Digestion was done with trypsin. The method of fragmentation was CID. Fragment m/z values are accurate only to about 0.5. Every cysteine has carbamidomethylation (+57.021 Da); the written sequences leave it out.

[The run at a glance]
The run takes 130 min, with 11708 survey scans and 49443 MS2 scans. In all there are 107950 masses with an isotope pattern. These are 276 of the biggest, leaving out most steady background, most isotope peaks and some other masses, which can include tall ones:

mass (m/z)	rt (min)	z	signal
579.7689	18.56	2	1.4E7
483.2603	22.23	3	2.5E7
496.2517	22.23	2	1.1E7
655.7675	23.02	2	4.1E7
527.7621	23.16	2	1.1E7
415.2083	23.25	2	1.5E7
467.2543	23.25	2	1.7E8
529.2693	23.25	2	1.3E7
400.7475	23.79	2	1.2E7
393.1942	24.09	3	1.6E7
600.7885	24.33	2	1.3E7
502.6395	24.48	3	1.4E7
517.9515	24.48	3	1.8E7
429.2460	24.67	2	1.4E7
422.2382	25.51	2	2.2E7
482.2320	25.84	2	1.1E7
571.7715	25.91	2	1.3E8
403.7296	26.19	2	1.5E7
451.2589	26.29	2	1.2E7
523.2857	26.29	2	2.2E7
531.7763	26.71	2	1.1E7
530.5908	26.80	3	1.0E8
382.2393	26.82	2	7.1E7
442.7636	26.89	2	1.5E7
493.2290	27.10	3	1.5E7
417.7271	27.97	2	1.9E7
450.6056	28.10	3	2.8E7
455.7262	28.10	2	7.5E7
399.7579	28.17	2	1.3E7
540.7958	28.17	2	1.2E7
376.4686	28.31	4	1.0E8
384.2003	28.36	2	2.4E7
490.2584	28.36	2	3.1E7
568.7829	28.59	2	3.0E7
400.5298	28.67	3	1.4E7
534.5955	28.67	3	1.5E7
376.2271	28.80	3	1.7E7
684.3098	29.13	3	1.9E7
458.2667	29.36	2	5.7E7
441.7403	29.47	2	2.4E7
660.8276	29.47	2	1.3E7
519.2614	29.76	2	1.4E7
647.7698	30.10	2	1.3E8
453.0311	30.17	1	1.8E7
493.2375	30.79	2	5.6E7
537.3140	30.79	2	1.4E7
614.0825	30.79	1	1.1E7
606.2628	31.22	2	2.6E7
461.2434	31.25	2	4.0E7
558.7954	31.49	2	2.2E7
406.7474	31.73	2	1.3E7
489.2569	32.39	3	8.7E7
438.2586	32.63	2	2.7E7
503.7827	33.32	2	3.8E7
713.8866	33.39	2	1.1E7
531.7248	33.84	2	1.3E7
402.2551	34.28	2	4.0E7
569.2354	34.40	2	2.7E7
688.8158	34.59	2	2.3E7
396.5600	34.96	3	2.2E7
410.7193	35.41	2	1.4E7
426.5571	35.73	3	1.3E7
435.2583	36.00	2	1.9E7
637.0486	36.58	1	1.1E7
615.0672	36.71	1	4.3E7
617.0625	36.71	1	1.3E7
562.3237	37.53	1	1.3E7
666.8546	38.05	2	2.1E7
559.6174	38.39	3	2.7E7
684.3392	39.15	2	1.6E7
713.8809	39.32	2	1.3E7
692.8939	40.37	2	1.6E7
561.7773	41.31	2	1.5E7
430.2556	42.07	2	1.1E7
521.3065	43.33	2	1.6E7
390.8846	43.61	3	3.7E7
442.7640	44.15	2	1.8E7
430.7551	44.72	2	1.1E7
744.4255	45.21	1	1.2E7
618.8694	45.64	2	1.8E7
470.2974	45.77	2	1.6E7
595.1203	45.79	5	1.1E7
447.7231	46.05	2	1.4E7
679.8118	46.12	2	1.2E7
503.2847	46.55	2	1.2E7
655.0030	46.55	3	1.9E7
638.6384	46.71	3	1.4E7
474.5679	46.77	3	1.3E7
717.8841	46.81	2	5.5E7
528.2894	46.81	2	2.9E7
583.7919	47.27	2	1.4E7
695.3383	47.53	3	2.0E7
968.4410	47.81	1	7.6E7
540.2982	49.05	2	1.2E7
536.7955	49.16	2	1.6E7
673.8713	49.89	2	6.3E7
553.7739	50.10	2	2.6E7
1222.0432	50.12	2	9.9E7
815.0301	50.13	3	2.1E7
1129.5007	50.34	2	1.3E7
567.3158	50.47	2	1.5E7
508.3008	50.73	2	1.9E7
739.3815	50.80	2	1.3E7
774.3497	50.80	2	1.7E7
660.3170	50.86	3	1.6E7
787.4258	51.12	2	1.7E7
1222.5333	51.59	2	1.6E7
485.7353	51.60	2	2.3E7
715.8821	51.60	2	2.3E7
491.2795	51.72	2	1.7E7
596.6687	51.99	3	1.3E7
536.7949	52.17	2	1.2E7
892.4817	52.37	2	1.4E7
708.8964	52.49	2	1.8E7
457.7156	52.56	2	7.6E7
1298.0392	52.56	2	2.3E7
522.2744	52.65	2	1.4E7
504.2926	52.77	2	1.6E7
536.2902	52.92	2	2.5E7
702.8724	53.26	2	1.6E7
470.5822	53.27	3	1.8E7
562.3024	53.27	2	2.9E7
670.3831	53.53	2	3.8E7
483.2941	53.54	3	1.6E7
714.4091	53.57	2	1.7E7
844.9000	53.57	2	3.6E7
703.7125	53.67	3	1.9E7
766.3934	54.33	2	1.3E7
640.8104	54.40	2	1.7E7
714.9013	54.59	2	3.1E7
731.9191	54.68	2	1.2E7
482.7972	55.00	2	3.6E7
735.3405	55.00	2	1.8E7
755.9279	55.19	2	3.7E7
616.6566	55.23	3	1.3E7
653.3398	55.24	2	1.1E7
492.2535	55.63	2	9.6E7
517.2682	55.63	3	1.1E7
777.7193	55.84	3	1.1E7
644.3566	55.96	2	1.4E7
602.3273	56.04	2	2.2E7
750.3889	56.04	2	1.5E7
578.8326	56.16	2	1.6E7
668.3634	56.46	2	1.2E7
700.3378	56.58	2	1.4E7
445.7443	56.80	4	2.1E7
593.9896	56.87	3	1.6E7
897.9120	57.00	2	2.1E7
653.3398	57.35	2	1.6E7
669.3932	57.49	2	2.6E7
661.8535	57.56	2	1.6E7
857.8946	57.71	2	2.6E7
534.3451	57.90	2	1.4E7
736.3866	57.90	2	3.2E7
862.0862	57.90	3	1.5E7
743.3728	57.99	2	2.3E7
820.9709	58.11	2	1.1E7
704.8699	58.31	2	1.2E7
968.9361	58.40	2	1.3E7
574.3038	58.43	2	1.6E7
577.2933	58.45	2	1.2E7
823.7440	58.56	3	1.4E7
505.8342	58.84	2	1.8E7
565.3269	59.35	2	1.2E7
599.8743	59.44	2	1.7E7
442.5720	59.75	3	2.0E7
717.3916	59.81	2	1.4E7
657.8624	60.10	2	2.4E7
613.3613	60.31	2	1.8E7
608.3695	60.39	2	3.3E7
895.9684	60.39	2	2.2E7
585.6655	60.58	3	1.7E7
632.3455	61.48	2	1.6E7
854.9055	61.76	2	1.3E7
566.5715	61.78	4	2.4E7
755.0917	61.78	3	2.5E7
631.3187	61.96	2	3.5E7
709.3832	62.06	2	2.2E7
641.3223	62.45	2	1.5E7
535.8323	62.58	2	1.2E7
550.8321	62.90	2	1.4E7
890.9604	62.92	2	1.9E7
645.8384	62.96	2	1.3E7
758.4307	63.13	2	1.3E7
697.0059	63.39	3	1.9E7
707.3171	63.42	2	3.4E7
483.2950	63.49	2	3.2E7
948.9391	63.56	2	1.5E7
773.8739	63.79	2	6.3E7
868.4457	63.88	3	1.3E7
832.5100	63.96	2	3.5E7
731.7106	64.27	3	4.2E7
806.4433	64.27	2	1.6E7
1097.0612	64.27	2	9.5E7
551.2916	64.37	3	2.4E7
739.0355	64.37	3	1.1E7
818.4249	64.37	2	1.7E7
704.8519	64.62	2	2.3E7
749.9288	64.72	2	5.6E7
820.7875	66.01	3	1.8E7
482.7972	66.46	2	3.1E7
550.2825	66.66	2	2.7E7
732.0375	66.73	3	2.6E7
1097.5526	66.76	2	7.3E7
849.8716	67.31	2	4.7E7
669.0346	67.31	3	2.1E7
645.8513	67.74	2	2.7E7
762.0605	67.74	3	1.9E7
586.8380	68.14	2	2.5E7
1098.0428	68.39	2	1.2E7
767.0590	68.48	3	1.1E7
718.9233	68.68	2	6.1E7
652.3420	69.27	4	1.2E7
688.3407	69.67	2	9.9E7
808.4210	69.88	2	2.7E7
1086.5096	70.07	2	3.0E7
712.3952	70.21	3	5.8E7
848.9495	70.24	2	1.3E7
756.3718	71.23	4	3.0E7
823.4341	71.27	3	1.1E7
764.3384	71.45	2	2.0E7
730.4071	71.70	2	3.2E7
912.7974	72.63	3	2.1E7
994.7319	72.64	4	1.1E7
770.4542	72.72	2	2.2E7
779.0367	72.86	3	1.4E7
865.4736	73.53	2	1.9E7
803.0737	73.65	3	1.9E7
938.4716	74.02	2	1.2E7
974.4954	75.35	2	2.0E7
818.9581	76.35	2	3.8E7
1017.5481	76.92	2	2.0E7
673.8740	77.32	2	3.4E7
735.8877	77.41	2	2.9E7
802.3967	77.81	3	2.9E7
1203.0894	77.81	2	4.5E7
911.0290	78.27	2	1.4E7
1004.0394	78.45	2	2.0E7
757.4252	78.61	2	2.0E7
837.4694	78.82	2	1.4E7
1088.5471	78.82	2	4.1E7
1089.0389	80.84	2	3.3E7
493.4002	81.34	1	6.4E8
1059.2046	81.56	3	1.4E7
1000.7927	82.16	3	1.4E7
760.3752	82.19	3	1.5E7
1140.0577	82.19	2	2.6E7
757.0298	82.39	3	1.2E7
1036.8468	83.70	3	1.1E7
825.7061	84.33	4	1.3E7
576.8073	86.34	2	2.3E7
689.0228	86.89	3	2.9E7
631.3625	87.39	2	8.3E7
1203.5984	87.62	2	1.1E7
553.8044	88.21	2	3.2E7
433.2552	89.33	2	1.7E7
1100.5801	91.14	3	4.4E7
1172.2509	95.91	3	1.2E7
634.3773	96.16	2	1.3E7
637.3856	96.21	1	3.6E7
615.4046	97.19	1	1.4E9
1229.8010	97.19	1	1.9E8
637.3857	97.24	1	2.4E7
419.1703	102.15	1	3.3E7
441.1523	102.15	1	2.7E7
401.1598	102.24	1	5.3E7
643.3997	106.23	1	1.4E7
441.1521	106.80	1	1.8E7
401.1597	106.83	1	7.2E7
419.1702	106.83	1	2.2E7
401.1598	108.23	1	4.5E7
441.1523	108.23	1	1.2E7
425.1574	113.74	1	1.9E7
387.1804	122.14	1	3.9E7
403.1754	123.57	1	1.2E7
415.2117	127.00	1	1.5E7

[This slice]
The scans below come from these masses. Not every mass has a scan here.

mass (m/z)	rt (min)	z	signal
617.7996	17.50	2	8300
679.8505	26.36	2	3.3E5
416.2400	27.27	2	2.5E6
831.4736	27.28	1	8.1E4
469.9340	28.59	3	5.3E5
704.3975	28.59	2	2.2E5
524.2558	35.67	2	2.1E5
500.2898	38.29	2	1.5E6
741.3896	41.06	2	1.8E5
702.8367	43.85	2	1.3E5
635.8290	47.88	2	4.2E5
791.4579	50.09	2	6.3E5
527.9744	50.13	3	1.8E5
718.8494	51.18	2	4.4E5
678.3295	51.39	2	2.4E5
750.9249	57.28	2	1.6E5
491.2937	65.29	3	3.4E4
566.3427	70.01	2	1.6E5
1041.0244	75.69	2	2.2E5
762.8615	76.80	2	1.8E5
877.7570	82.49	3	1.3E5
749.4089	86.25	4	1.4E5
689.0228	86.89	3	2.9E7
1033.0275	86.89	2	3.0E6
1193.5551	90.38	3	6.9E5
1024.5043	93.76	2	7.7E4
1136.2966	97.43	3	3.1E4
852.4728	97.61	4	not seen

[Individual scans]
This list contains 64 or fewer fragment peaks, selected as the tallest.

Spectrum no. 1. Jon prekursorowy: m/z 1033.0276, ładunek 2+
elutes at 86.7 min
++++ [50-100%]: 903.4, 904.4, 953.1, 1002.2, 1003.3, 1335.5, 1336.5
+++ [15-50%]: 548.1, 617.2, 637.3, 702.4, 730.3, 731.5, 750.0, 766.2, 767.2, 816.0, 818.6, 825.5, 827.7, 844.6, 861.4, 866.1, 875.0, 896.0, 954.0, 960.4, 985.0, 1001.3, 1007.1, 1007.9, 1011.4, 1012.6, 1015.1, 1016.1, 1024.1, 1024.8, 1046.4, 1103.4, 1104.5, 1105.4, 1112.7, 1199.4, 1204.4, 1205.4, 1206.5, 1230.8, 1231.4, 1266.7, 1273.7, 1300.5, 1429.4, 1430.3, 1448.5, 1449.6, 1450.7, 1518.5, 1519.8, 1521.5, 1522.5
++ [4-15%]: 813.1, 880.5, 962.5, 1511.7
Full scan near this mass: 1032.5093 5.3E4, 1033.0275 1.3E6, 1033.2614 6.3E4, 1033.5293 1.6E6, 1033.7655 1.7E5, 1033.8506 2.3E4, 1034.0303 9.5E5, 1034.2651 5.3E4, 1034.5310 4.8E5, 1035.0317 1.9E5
Ion assignments:
548.1 → y5
766.2 → y7
903.4 → y8
1002.2 → y9
1103.4 → y10
1204.4 → y11
1335.5 → y12
1448.5 → y13
1519.8 → y14
617.2 → b6
730.3 → b7
861.4 → b8
962.5 → b9
896.0 → b17(2+)
702.4 → a7
1024.1 → prec-H2O(2+)
904.4 → y8 isotope
1205.4 → y11 isotope
1336.5 → y12 isotope
Top candidate: FGIVEALMTTVHSMTATQK
Match confidence: 99%

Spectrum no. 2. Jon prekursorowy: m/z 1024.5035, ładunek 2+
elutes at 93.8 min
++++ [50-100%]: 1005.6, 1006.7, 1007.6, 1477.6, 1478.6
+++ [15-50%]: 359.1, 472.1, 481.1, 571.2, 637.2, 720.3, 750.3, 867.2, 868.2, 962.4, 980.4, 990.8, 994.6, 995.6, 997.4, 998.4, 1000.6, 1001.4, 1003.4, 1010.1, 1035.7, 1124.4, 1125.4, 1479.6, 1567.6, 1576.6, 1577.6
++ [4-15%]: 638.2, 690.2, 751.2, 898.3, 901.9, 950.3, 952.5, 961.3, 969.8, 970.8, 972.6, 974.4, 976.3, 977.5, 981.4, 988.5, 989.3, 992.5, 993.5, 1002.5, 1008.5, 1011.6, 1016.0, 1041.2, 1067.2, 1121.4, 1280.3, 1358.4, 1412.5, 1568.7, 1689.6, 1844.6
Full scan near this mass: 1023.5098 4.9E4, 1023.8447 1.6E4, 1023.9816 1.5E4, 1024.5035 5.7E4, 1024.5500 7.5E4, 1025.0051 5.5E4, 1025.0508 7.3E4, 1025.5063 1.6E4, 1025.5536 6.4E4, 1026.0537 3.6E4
Ion assignments:
720.3 → y7
867.2 → y8
980.4 → y9
1067.2 → y10
1124.4 → y11
1358.4 → y13
690.2 → b7
1844.6 → b18
962.4 → y9-H2O
868.2 → y8 isotope
1125.4 → y11 isotope
Top candidate: GIGSFLDSFGSLFSSDNIGK
Match confidence: 90%

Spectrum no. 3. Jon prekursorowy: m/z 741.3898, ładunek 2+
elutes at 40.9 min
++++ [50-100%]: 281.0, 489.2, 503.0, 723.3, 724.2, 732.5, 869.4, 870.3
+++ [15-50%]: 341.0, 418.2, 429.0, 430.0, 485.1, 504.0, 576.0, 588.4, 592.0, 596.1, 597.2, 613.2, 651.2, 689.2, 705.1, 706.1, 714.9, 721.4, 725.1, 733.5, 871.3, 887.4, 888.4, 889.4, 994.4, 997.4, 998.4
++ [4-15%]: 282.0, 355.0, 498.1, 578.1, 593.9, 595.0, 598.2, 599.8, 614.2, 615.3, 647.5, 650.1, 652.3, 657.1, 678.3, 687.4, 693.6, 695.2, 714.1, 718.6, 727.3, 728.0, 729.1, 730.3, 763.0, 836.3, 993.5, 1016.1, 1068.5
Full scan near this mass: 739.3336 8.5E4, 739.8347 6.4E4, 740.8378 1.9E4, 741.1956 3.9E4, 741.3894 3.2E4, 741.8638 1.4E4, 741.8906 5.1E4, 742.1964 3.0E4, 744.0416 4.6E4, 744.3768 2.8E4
Ion assignments:
418.2 → y3
489.2 → y4
588.4 → y5
869.4 → y8
997.4 → y9
1068.5 → y10
592.0 → y11(2+)
485.1 → b5
613.2 → b6
993.5 → b10
732.5 → prec-H2O(2+)
614.2 → b6 isotope
Top candidate: DALNAQPALVANER
Match confidence: 99%

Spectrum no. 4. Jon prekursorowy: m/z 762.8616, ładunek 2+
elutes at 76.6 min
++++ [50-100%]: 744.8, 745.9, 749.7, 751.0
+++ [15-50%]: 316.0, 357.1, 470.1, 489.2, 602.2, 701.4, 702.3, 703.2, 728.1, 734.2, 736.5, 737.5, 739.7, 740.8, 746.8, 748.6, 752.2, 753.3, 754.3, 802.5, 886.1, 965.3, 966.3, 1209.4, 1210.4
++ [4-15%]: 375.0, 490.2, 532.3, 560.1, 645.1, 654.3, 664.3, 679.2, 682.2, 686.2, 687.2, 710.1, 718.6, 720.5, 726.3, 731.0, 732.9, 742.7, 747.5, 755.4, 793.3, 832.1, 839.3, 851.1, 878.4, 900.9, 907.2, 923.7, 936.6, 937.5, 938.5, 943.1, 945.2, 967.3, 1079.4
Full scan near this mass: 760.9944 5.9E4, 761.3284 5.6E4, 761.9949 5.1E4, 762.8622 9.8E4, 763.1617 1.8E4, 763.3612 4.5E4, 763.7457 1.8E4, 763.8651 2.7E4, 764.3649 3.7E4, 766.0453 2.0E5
Ion assignments:
375.0 → y3
489.2 → y4
602.2 → y5
749.7 → y6
878.4 → y7
965.3 → y8
1209.4 → y10
316.0 → b2
560.1 → b4
357.1 → y3-H2O
Top candidate: WEMLSEFLNAER
Match confidence: 99%

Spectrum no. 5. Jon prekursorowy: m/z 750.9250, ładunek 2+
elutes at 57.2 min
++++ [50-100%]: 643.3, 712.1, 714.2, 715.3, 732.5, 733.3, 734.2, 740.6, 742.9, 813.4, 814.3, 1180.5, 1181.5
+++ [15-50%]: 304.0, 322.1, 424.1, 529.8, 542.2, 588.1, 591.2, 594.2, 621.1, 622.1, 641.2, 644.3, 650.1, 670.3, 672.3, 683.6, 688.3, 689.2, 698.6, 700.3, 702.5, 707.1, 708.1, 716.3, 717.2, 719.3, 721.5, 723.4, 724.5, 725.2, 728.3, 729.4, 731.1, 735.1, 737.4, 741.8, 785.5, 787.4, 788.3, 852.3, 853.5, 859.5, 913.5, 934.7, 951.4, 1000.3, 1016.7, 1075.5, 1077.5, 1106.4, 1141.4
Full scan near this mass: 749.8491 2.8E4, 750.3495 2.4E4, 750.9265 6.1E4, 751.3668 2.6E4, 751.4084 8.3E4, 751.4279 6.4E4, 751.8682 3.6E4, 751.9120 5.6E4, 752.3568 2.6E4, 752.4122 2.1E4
Ion assignments:
643.3 → y7
322.1 → y7(2+)
714.2 → y8
813.4 → y9
688.3 → b6
787.4 → b7
670.3 → b6-H2O
814.3 → y9 isotope
Top candidate: FLLQSVVAPEGAAAK
Match confidence: 90%

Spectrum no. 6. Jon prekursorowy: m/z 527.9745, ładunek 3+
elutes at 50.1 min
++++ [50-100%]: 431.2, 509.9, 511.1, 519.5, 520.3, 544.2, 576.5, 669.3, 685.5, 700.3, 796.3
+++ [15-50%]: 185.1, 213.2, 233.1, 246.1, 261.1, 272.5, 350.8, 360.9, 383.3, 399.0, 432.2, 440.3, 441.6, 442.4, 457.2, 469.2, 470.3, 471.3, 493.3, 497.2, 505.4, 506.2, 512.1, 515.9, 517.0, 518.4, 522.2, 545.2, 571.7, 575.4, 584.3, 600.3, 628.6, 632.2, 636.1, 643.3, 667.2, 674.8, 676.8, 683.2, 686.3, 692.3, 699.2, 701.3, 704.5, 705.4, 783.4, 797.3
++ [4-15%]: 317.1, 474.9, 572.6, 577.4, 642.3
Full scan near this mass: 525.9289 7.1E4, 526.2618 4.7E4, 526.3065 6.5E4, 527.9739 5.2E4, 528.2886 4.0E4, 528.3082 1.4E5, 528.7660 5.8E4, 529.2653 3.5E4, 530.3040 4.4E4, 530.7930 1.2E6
Ion assignments:
246.1 → y2
317.1 → y3
431.2 → y4
544.2 → y5
643.3 → y6
700.3 → y7
571.7 → y13(2+)
600.3 → y14(2+)
685.5 → y16(2+)
213.2 → b2
783.4 → b10
441.6 → b11(2+)
470.3 → b12(2+)
576.5 → b14(2+)
669.3 → b16(2+)
704.5 → b17(2+)
683.2 → y7-NH3
185.1 → a2
383.3 → b10-H2O(2+) or b4
432.2 → y4 isotope
701.3 → y7 isotope
Top candidate: IVVAGAGSAGVGVLNAAR
Match confidence: 99%

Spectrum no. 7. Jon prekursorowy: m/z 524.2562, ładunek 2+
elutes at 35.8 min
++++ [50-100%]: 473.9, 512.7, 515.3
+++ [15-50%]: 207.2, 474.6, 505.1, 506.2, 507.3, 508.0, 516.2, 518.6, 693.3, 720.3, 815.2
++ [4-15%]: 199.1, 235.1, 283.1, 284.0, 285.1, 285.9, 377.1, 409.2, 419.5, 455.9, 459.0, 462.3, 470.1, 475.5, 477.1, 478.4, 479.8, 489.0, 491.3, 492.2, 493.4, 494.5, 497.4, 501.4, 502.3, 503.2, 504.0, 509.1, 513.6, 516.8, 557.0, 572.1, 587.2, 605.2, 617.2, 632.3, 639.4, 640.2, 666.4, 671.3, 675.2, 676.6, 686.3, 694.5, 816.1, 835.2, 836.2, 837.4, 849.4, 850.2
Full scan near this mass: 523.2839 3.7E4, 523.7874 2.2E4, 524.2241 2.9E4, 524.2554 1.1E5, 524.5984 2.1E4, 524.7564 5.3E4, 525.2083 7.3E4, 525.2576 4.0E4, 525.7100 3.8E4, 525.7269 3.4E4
Ion assignments:
377.1 → y3
492.2 → y4
605.2 → y5
720.3 → y6
849.4 → y7
473.9 → y8(2+)
199.1 → b2
671.3 → b6
587.2 → y5-H2O
515.3 → prec-H2O(2+)
Top candidate: TPEDLDVMK
Match confidence: 99%

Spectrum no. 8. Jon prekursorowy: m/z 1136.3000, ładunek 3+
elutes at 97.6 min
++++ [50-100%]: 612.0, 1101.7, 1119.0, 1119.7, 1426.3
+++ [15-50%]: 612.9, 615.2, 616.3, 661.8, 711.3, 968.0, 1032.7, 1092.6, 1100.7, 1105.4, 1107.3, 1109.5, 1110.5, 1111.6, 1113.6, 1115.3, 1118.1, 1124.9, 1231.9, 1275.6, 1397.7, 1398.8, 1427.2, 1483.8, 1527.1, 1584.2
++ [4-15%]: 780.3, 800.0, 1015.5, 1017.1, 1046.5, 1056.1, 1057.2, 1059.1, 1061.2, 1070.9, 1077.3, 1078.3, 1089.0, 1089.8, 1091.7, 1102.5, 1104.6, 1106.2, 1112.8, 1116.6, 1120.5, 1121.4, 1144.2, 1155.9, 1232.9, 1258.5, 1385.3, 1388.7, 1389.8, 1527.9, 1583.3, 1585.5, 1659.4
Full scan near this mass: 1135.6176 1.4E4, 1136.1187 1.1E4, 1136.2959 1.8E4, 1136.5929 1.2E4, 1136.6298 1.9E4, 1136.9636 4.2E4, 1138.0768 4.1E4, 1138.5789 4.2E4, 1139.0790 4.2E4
Ion assignments:
612.0 → y11(2+)
1061.2 → y20(2+)
1118.1 → y21(2+)
1231.9 → y23(2+)
1275.6 → y24(2+)
1397.7 → y26(2+)
1426.3 → y27(2+)
1483.8 → y28(2+)
1527.1 → y29(2+)
1583.3 → y30(2+)
1056.1 → y30(3+)
711.3 → b7 or y6
Top candidate: QILSDGPFSEVLTSAQEAIVVPPFVAIAVRPR
Match confidence: 90%

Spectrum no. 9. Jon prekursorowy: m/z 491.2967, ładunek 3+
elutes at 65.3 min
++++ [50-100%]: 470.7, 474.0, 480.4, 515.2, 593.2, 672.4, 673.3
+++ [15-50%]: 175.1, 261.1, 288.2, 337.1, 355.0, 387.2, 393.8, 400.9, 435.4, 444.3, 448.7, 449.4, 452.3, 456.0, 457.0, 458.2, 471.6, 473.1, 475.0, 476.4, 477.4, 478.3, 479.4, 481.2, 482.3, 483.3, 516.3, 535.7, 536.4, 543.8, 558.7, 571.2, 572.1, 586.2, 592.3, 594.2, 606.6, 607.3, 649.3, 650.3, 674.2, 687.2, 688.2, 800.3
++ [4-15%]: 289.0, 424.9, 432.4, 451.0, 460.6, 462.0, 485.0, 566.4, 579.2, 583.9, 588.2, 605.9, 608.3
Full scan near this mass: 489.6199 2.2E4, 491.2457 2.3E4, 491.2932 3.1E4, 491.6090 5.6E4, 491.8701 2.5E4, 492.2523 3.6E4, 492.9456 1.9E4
Ion assignments:
175.1 → y1
288.2 → y2
444.3 → y3
449.4 → y7(2+)
606.6 → y10(2+)
261.1 → b2
476.4 → b4
515.2 → b9(2+)
593.2 → b10(2+)
649.3 → b11(2+)
458.2 → b4-H2O
400.9 → y6(2+) or b7(2+)
672.4 → y5 or b6
800.3 → y6 or b7
Top candidate: FLKSVPQIDRIR
Match confidence: 80%

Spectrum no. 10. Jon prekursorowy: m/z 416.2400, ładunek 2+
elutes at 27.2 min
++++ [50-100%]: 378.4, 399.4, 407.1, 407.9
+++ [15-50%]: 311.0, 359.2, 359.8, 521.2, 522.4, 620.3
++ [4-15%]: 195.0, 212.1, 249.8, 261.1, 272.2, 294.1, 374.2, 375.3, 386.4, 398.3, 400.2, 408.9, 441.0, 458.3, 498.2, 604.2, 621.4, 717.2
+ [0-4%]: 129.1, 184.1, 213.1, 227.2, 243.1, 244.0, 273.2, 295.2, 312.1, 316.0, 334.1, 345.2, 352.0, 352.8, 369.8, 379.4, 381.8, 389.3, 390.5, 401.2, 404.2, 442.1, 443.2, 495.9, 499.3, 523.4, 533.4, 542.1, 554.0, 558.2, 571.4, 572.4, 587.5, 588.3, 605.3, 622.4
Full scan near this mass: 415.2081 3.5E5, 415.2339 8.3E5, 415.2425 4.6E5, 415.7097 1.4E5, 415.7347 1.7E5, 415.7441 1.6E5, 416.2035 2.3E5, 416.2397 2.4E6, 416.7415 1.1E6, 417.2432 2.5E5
Ion assignments:
261.1 → y2
374.2 → y3
521.2 → y4
620.3 → y5
359.2 → y6(2+)
212.1 → b2
311.0 → b3
458.3 → b4
129.1 → y1-H2O
243.1 → y2-H2O
244.0 → y2-NH3
195.0 → b2-NH3
294.1 → b3-NH3
184.1 → a2
407.1 → prec-H2O(2+)
621.4 → y5 isotope
Top candidate: NPVFINK
Match confidence: 85%

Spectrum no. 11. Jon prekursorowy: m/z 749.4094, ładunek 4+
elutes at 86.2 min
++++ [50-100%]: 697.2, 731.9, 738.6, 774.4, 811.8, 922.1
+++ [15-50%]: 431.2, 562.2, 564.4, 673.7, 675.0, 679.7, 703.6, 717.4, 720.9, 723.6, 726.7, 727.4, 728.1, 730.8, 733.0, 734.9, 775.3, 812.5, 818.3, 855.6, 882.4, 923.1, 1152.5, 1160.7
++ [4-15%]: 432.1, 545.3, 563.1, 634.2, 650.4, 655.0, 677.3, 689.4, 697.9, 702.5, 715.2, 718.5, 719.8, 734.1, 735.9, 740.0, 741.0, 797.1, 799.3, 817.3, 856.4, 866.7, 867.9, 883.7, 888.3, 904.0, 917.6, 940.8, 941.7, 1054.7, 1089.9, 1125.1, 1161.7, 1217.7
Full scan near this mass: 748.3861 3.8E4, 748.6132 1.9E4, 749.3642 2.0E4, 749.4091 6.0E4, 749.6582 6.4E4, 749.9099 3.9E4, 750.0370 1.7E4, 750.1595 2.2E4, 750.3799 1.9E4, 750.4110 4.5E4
Ion assignments:
431.2 → y4
888.3 → y9
774.4 → b7
917.6 → b17(2+)
726.7 → b21(3+)
1125.1 → b22(2+)
922.1 → b27(3+)
799.3 → y8-H2O
562.2 → y5 or b5
811.8 → y24(3+) or b24(3+)
855.6 → b25(3+) or y18-H2O(2+)
1160.7 → y23(2+) or b23(2+)
432.1 → y4 isotope
775.3 → b7 isotope
Top candidate: LTAFELVHDKIPATLIADSAAAALMQAGR
Match confidence: 99%

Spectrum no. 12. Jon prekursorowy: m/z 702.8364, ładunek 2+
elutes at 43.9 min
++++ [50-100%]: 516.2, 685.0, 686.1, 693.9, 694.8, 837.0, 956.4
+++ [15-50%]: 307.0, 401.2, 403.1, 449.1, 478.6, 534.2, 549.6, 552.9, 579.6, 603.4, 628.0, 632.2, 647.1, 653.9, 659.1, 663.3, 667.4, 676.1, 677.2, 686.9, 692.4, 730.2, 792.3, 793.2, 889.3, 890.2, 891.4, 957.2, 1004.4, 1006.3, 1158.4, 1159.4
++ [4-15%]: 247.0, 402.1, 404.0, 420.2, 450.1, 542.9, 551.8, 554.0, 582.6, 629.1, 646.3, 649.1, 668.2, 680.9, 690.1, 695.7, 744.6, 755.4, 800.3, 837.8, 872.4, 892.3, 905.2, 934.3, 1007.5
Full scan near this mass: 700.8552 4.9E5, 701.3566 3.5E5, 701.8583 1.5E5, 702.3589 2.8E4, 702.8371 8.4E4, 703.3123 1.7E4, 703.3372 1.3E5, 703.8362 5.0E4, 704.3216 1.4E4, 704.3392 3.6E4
Ion assignments:
401.2 → y3
516.2 → y4
730.2 → y6
956.4 → y8
1158.4 → y10
247.0 → b2
449.1 → b4
889.3 → b8
1004.4 → b9
693.9 → prec-H2O(2+)
402.1 → y3 isotope
890.2 → b8 isotope
957.2 → y8 isotope
Top candidate: VFSDPETLDPER
Match confidence: 99%

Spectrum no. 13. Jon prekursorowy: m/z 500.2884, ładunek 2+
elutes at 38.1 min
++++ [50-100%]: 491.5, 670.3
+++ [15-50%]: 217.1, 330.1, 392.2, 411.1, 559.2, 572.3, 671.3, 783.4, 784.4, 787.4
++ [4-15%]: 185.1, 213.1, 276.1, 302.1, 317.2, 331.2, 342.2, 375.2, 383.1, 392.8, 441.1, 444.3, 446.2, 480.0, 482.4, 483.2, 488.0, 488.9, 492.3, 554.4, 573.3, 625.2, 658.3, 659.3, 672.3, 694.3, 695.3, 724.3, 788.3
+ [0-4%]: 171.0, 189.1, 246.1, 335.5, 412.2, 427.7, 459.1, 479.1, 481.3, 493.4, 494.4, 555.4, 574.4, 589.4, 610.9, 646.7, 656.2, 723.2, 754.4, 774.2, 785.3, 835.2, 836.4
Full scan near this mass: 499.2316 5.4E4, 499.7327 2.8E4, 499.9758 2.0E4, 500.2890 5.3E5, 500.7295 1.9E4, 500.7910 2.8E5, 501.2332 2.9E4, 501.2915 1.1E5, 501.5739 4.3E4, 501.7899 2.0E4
Ion assignments:
276.1 → y2
375.2 → y3
573.3 → y5
670.3 → y6
783.4 → y7
392.2 → y7(2+)
217.1 → b2
330.1 → b3
625.2 → b6
724.3 → b7
189.1 → a2
302.1 → a3
491.5 → prec-H2O(2+)
574.4 → y5 isotope
671.3 → y6 isotope
784.4 → y7 isotope
Top candidate: TDLPVVVEK
Match confidence: 40%

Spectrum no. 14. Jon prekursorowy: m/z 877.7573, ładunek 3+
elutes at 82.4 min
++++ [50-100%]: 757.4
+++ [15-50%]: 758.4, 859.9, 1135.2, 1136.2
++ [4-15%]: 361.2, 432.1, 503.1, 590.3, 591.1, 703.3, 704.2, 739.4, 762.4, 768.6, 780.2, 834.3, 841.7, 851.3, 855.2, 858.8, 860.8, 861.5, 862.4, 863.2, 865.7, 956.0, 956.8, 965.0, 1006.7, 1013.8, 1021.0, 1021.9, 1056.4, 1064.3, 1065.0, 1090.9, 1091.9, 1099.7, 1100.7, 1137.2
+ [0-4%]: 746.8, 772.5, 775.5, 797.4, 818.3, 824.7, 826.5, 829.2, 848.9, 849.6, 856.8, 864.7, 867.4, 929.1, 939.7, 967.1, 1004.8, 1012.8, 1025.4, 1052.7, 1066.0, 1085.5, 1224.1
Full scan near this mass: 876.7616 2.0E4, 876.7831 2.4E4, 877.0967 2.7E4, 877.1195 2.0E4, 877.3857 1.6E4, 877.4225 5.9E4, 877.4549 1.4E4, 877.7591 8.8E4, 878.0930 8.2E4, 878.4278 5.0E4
Ion assignments:
361.2 → y3
432.1 → y4
503.1 → y5
590.3 → y6
703.3 → y7
861.5 → y9
967.1 → y18(2+)
929.1 → b17(2+)
1021.0 → b19(2+)
1135.2 → b22(2+)
757.4 → y8-NH3
591.1 → y6 isotope
758.4 → y8-NH3 isotope
Top candidate: NAGPNMIDIHSTEEFLSALSAAGER isolated at M+1
Match confidence: 75%
Alternative assignments: NAGPN[Deamidated]MIDIHSTEEFLSALSAAGER - 5%; N[Deamidated]AGPNMIDIHSTEEFLSALSAAGER - 5%
Deamidation and a 13C precursor both add about 1 Da.

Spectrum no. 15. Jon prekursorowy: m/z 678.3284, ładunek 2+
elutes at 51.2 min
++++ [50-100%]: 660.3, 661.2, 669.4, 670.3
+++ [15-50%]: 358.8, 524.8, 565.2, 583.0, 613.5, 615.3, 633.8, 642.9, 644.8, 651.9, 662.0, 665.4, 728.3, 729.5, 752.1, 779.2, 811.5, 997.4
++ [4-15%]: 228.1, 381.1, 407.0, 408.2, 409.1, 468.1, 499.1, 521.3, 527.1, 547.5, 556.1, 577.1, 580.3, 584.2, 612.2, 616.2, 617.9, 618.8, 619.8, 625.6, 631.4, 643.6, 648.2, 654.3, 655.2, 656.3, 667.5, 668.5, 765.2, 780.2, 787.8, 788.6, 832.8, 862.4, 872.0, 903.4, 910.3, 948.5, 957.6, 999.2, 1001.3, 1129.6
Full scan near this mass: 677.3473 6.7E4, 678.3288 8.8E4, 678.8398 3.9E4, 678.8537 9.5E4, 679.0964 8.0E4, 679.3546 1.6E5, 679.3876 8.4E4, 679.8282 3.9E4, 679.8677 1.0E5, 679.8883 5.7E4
Ion assignments:
407.0 → y3
665.4 → y5
779.2 → y6
910.3 → y7
997.4 → y8
499.1 → y8(2+)
577.1 → b6
648.2 → y5-NH3
228.1 → b3-H2O
669.4 → prec-H2O(2+)
670.3 → prec-NH3(2+)
780.2 → y6 isotope
Top candidate: SSALSMNEEFLK
Match confidence: 55%

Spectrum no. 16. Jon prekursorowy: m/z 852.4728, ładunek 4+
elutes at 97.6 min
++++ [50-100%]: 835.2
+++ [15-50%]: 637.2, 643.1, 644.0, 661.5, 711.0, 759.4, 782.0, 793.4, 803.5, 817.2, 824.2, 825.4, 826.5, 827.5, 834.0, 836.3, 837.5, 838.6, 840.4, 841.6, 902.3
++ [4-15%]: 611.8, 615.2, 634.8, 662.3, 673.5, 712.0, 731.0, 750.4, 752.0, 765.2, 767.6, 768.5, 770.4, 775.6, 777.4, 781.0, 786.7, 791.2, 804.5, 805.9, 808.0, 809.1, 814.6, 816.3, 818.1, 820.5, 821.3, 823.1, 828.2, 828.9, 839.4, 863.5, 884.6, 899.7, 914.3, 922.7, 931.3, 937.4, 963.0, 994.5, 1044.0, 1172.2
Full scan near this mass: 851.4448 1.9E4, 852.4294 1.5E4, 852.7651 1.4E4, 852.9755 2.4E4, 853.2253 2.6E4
Ion assignments: no assignments
Top candidate: unassigned

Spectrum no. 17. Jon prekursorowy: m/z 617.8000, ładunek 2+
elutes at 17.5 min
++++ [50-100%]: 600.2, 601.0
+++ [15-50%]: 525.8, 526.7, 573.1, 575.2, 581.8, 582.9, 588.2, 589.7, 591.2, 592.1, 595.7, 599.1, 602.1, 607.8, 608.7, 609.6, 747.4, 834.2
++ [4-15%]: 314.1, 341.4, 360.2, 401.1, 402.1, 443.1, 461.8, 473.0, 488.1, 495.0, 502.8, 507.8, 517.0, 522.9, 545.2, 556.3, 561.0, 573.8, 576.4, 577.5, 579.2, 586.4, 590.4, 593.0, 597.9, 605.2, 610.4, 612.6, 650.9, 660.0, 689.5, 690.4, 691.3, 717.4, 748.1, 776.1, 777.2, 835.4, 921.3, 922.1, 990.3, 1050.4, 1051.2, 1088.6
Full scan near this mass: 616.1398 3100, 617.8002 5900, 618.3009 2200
Ion assignments:
360.2 → y3
575.2 → y6
690.4 → y7
747.4 → y8
834.2 → y9
921.3 → y10
1050.4 → y11
525.8 → y11(2+)
314.1 → b3
401.1 → b4
545.2 → b6
488.1 → b5 or y5
608.7 → prec-H2O(2+)
609.6 → prec-NH3(2+)
835.4 → y9 isotope
Top candidate: LAESSGDSGANVK
Match confidence: 99%

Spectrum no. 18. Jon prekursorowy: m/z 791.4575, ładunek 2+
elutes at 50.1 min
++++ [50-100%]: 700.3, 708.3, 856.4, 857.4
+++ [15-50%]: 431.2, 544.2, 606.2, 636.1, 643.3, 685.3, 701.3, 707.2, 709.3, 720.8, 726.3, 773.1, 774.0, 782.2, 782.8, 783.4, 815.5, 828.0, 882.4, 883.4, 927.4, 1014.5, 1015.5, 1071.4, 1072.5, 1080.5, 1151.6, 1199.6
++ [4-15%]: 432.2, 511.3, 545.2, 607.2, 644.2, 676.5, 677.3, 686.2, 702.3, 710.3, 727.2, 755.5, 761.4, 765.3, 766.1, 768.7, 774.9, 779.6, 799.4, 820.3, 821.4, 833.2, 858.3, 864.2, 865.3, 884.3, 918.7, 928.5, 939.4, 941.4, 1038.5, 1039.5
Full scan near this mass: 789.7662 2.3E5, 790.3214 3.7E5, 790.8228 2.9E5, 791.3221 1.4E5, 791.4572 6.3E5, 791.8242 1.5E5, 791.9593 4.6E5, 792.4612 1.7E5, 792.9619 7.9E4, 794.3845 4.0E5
Same neutral mass as scan 6, at another charge and at about the same time. Shared peaks include that scan's b10, y4, y5, y6, y7 and y16(2+).
Ion assignments:
431.2 → y4
544.2 → y5
643.3 → y6
700.3 → y7
799.4 → y8
856.4 → y9
927.4 → y10
1014.5 → y11
1071.4 → y12
1199.6 → y14
685.3 → y16(2+)
511.3 → b6
726.3 → b9
783.4 → b10
882.4 → b11
939.4 → b12
1038.5 → b13
1151.6 → b14
708.3 → b9-H2O
432.2 → y4 isotope
545.2 → y5 isotope
644.2 → y6 isotope
701.3 → y7 isotope
709.3 → b9-H2O isotope
727.2 → b9 isotope
883.4 → b11 isotope
1039.5 → b13 isotope
1072.5 → y12 isotope
Top candidate: IVVAGAGSAGVGVLNAAR
Match confidence: 99%

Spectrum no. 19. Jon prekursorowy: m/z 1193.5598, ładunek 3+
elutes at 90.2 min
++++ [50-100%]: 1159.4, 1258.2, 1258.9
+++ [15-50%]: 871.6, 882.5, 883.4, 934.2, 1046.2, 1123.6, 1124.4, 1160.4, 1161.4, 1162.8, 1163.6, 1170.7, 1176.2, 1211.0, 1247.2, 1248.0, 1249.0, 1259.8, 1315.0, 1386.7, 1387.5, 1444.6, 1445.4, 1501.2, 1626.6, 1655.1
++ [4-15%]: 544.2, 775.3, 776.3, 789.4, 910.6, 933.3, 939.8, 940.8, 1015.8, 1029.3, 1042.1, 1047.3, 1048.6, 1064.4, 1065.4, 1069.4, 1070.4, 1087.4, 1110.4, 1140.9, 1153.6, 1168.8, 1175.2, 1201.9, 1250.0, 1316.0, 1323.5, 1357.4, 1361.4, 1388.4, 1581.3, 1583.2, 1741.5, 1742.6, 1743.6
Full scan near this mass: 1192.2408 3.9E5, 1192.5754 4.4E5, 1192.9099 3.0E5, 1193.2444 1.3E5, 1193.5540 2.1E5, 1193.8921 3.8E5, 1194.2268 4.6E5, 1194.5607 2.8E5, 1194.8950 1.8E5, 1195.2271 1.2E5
Ion assignments:
775.3 → y7
1159.4 → y11
871.6 → y17(2+)
939.8 → y18(2+)
1042.1 → y20(2+)
1123.6 → y21(2+)
1258.2 → y24(2+)
1386.7 → y27(2+)
1444.6 → y28(2+)
1064.4 → b10
1211.0 → b23(2+)
1258.9 → b24(2+)
1323.5 → b25(2+)
789.4 → b7-H2O
933.3 → y9 or b9-H2O
1160.4 → y11 isotope
Top candidate: QSLSYLDGSLPGDYGFDPLGLSDPEGTGGFIEPR with a sodium ion in place of a proton (+21.982 Da) (unlocalised)
Match confidence: 40%

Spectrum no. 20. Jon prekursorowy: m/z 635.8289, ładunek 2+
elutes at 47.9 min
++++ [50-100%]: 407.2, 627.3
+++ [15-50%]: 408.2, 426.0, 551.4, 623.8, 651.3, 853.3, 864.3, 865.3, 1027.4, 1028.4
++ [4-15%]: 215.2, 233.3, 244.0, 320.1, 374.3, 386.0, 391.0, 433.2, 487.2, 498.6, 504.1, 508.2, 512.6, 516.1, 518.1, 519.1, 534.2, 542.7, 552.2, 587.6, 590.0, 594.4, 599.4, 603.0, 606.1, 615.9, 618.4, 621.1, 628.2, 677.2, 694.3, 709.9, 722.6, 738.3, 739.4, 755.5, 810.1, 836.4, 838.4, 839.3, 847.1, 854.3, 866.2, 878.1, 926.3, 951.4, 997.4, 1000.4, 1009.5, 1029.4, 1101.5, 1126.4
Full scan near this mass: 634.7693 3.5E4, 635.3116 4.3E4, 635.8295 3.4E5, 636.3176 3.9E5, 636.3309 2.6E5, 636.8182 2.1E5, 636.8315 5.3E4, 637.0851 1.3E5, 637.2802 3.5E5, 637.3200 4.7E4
Ion assignments:
244.0 → y2
407.2 → y3
838.4 → y7
951.4 → y8
320.1 → b3
433.2 → b4
534.2 → b5
694.3 → b6
864.3 → b8
1027.4 → b9
516.1 → b5-H2O
1009.5 → b9-H2O
408.2 → y3 isotope
839.3 → y7 isotope
865.3 → b8 isotope
Top candidate: GYVLTCVAYPK
Match confidence: 95%

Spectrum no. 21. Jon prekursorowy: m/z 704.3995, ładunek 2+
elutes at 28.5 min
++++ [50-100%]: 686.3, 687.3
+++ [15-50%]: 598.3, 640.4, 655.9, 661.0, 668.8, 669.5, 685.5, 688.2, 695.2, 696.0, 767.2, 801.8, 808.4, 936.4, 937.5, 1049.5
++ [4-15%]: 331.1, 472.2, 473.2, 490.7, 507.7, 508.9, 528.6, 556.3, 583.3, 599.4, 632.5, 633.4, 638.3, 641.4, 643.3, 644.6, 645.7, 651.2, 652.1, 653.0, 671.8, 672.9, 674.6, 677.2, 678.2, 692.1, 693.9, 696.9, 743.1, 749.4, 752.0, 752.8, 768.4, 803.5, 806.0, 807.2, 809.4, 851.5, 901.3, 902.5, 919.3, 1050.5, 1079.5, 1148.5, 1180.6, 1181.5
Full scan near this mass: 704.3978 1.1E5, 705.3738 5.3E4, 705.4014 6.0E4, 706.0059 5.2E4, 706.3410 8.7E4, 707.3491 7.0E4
Ion assignments:
808.4 → y8
936.4 → y9
1180.6 → y11
640.4 → y12(2+)
472.2 → b4
687.3 → b6
1148.5 → b11
583.3 → b5-NH3
331.1 → a3
1049.5 → y10 or b10
688.2 → b6 isotope
809.4 → y8 isotope
1181.5 → y11 isotope
Top candidate: KVMIQSTSSSVLK
Match confidence: 99%

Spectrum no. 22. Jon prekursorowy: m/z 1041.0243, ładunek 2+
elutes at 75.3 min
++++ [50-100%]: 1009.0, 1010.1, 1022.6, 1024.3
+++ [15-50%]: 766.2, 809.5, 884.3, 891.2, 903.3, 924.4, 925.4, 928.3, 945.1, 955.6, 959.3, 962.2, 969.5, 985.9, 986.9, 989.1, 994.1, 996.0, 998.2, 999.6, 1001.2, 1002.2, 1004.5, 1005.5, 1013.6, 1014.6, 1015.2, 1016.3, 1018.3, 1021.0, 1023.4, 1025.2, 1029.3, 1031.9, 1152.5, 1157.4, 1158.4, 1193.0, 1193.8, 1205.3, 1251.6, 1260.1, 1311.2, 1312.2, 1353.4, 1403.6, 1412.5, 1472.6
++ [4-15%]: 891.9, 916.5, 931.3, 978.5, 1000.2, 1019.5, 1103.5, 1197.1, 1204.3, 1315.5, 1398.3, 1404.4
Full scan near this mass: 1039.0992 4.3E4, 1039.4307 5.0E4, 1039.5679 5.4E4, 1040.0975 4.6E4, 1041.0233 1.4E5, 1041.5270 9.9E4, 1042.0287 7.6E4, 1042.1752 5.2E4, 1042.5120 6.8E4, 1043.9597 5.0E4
Relative to scan 1, the neutral mass is about 15.99 Da heavier. The peaks in common include that scan's y7, y8, y9, y10 and y11. Shifted by that mass: scan 1's b9 to 978.5.
Ion assignments:
766.2 → y7
903.3 → y8
1002.2 → y9
1103.5 → y10
1204.3 → y11
978.5 → b9
1315.5 → b12
1031.9 → prec-H2O(2+)
Top candidate: FGIVEALM[Oxidation]TTVHSMTATQK
Match confidence: 90%

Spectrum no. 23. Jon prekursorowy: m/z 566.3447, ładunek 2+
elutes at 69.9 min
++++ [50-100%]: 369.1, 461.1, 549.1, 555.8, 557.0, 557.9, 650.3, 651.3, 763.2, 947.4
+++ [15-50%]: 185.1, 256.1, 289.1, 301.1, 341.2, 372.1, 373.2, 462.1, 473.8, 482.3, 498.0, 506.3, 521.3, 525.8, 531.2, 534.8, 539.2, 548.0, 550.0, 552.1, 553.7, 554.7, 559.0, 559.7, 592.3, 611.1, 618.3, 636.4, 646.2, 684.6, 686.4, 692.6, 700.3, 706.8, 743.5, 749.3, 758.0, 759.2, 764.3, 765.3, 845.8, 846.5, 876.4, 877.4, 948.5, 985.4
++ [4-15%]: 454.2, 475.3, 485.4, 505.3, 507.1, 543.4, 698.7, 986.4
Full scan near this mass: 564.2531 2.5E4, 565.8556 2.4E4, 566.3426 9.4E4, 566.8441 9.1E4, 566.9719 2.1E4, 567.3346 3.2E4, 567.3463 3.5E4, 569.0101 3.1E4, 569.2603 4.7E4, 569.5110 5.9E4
Ion assignments:
521.3 → y4
650.3 → y5
763.2 → y6
876.4 → y7
947.4 → y8
185.1 → b2
256.1 → b3
369.1 → b4
482.3 → b5
985.4 → b9
341.2 → a4
454.2 → a5
651.3 → y5 isotope
764.3 → y6 isotope
877.4 → y7 isotope
948.5 → y8 isotope
986.4 → b9 isotope
Top candidate: LAALLENFIK
Match confidence: 98%

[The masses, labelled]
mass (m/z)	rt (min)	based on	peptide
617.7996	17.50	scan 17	LAESSGDSGANVK
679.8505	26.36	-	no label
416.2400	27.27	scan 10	NPVFINK
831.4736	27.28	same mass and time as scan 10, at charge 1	NPVFINK
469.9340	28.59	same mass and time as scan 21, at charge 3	KVMIQSTSSSVLK
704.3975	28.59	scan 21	KVMIQSTSSSVLK
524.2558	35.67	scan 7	TPEDLDVMK
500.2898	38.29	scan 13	TDLPVVVEK (only a guess)
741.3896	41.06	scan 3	DALNAQPALVANER
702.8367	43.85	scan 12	VFSDPETLDPER
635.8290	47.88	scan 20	GYVLTCVAYPK
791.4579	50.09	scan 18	IVVAGAGSAGVGVLNAAR
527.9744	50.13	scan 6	IVVAGAGSAGVGVLNAAR
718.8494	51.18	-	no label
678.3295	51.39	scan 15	SSALSMNEEFLK (uncertain)
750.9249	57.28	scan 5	FLLQSVVAPEGAAAK
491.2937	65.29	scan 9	FLKSVPQIDRIR (uncertain)
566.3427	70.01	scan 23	LAALLENFIK
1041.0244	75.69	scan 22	FGIVEALM[Oxidation]TTVHSMTATQK
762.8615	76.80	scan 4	WEMLSEFLNAER
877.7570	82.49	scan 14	NAGPNMIDIHSTEEFLSALSAAGER isolated at M+1 (uncertain)
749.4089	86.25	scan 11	LTAFELVHDKIPATLIADSAAAALMQAGR
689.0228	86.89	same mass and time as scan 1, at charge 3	FGIVEALMTTVHSMTATQK
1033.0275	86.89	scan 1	FGIVEALMTTVHSMTATQK
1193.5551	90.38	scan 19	QSLSYLDGSLPGDYGFDPLGLSDPEGTGGFIEPR + a sodium ion in place of a proton (+21.982 Da) (site open) (only a guess)
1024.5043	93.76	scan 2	GIGSFLDSFGSLFSSDNIGK
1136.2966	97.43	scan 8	QILSDGPFSEVLTSAQEAIVVPPFVAIAVRPR
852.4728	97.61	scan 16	no label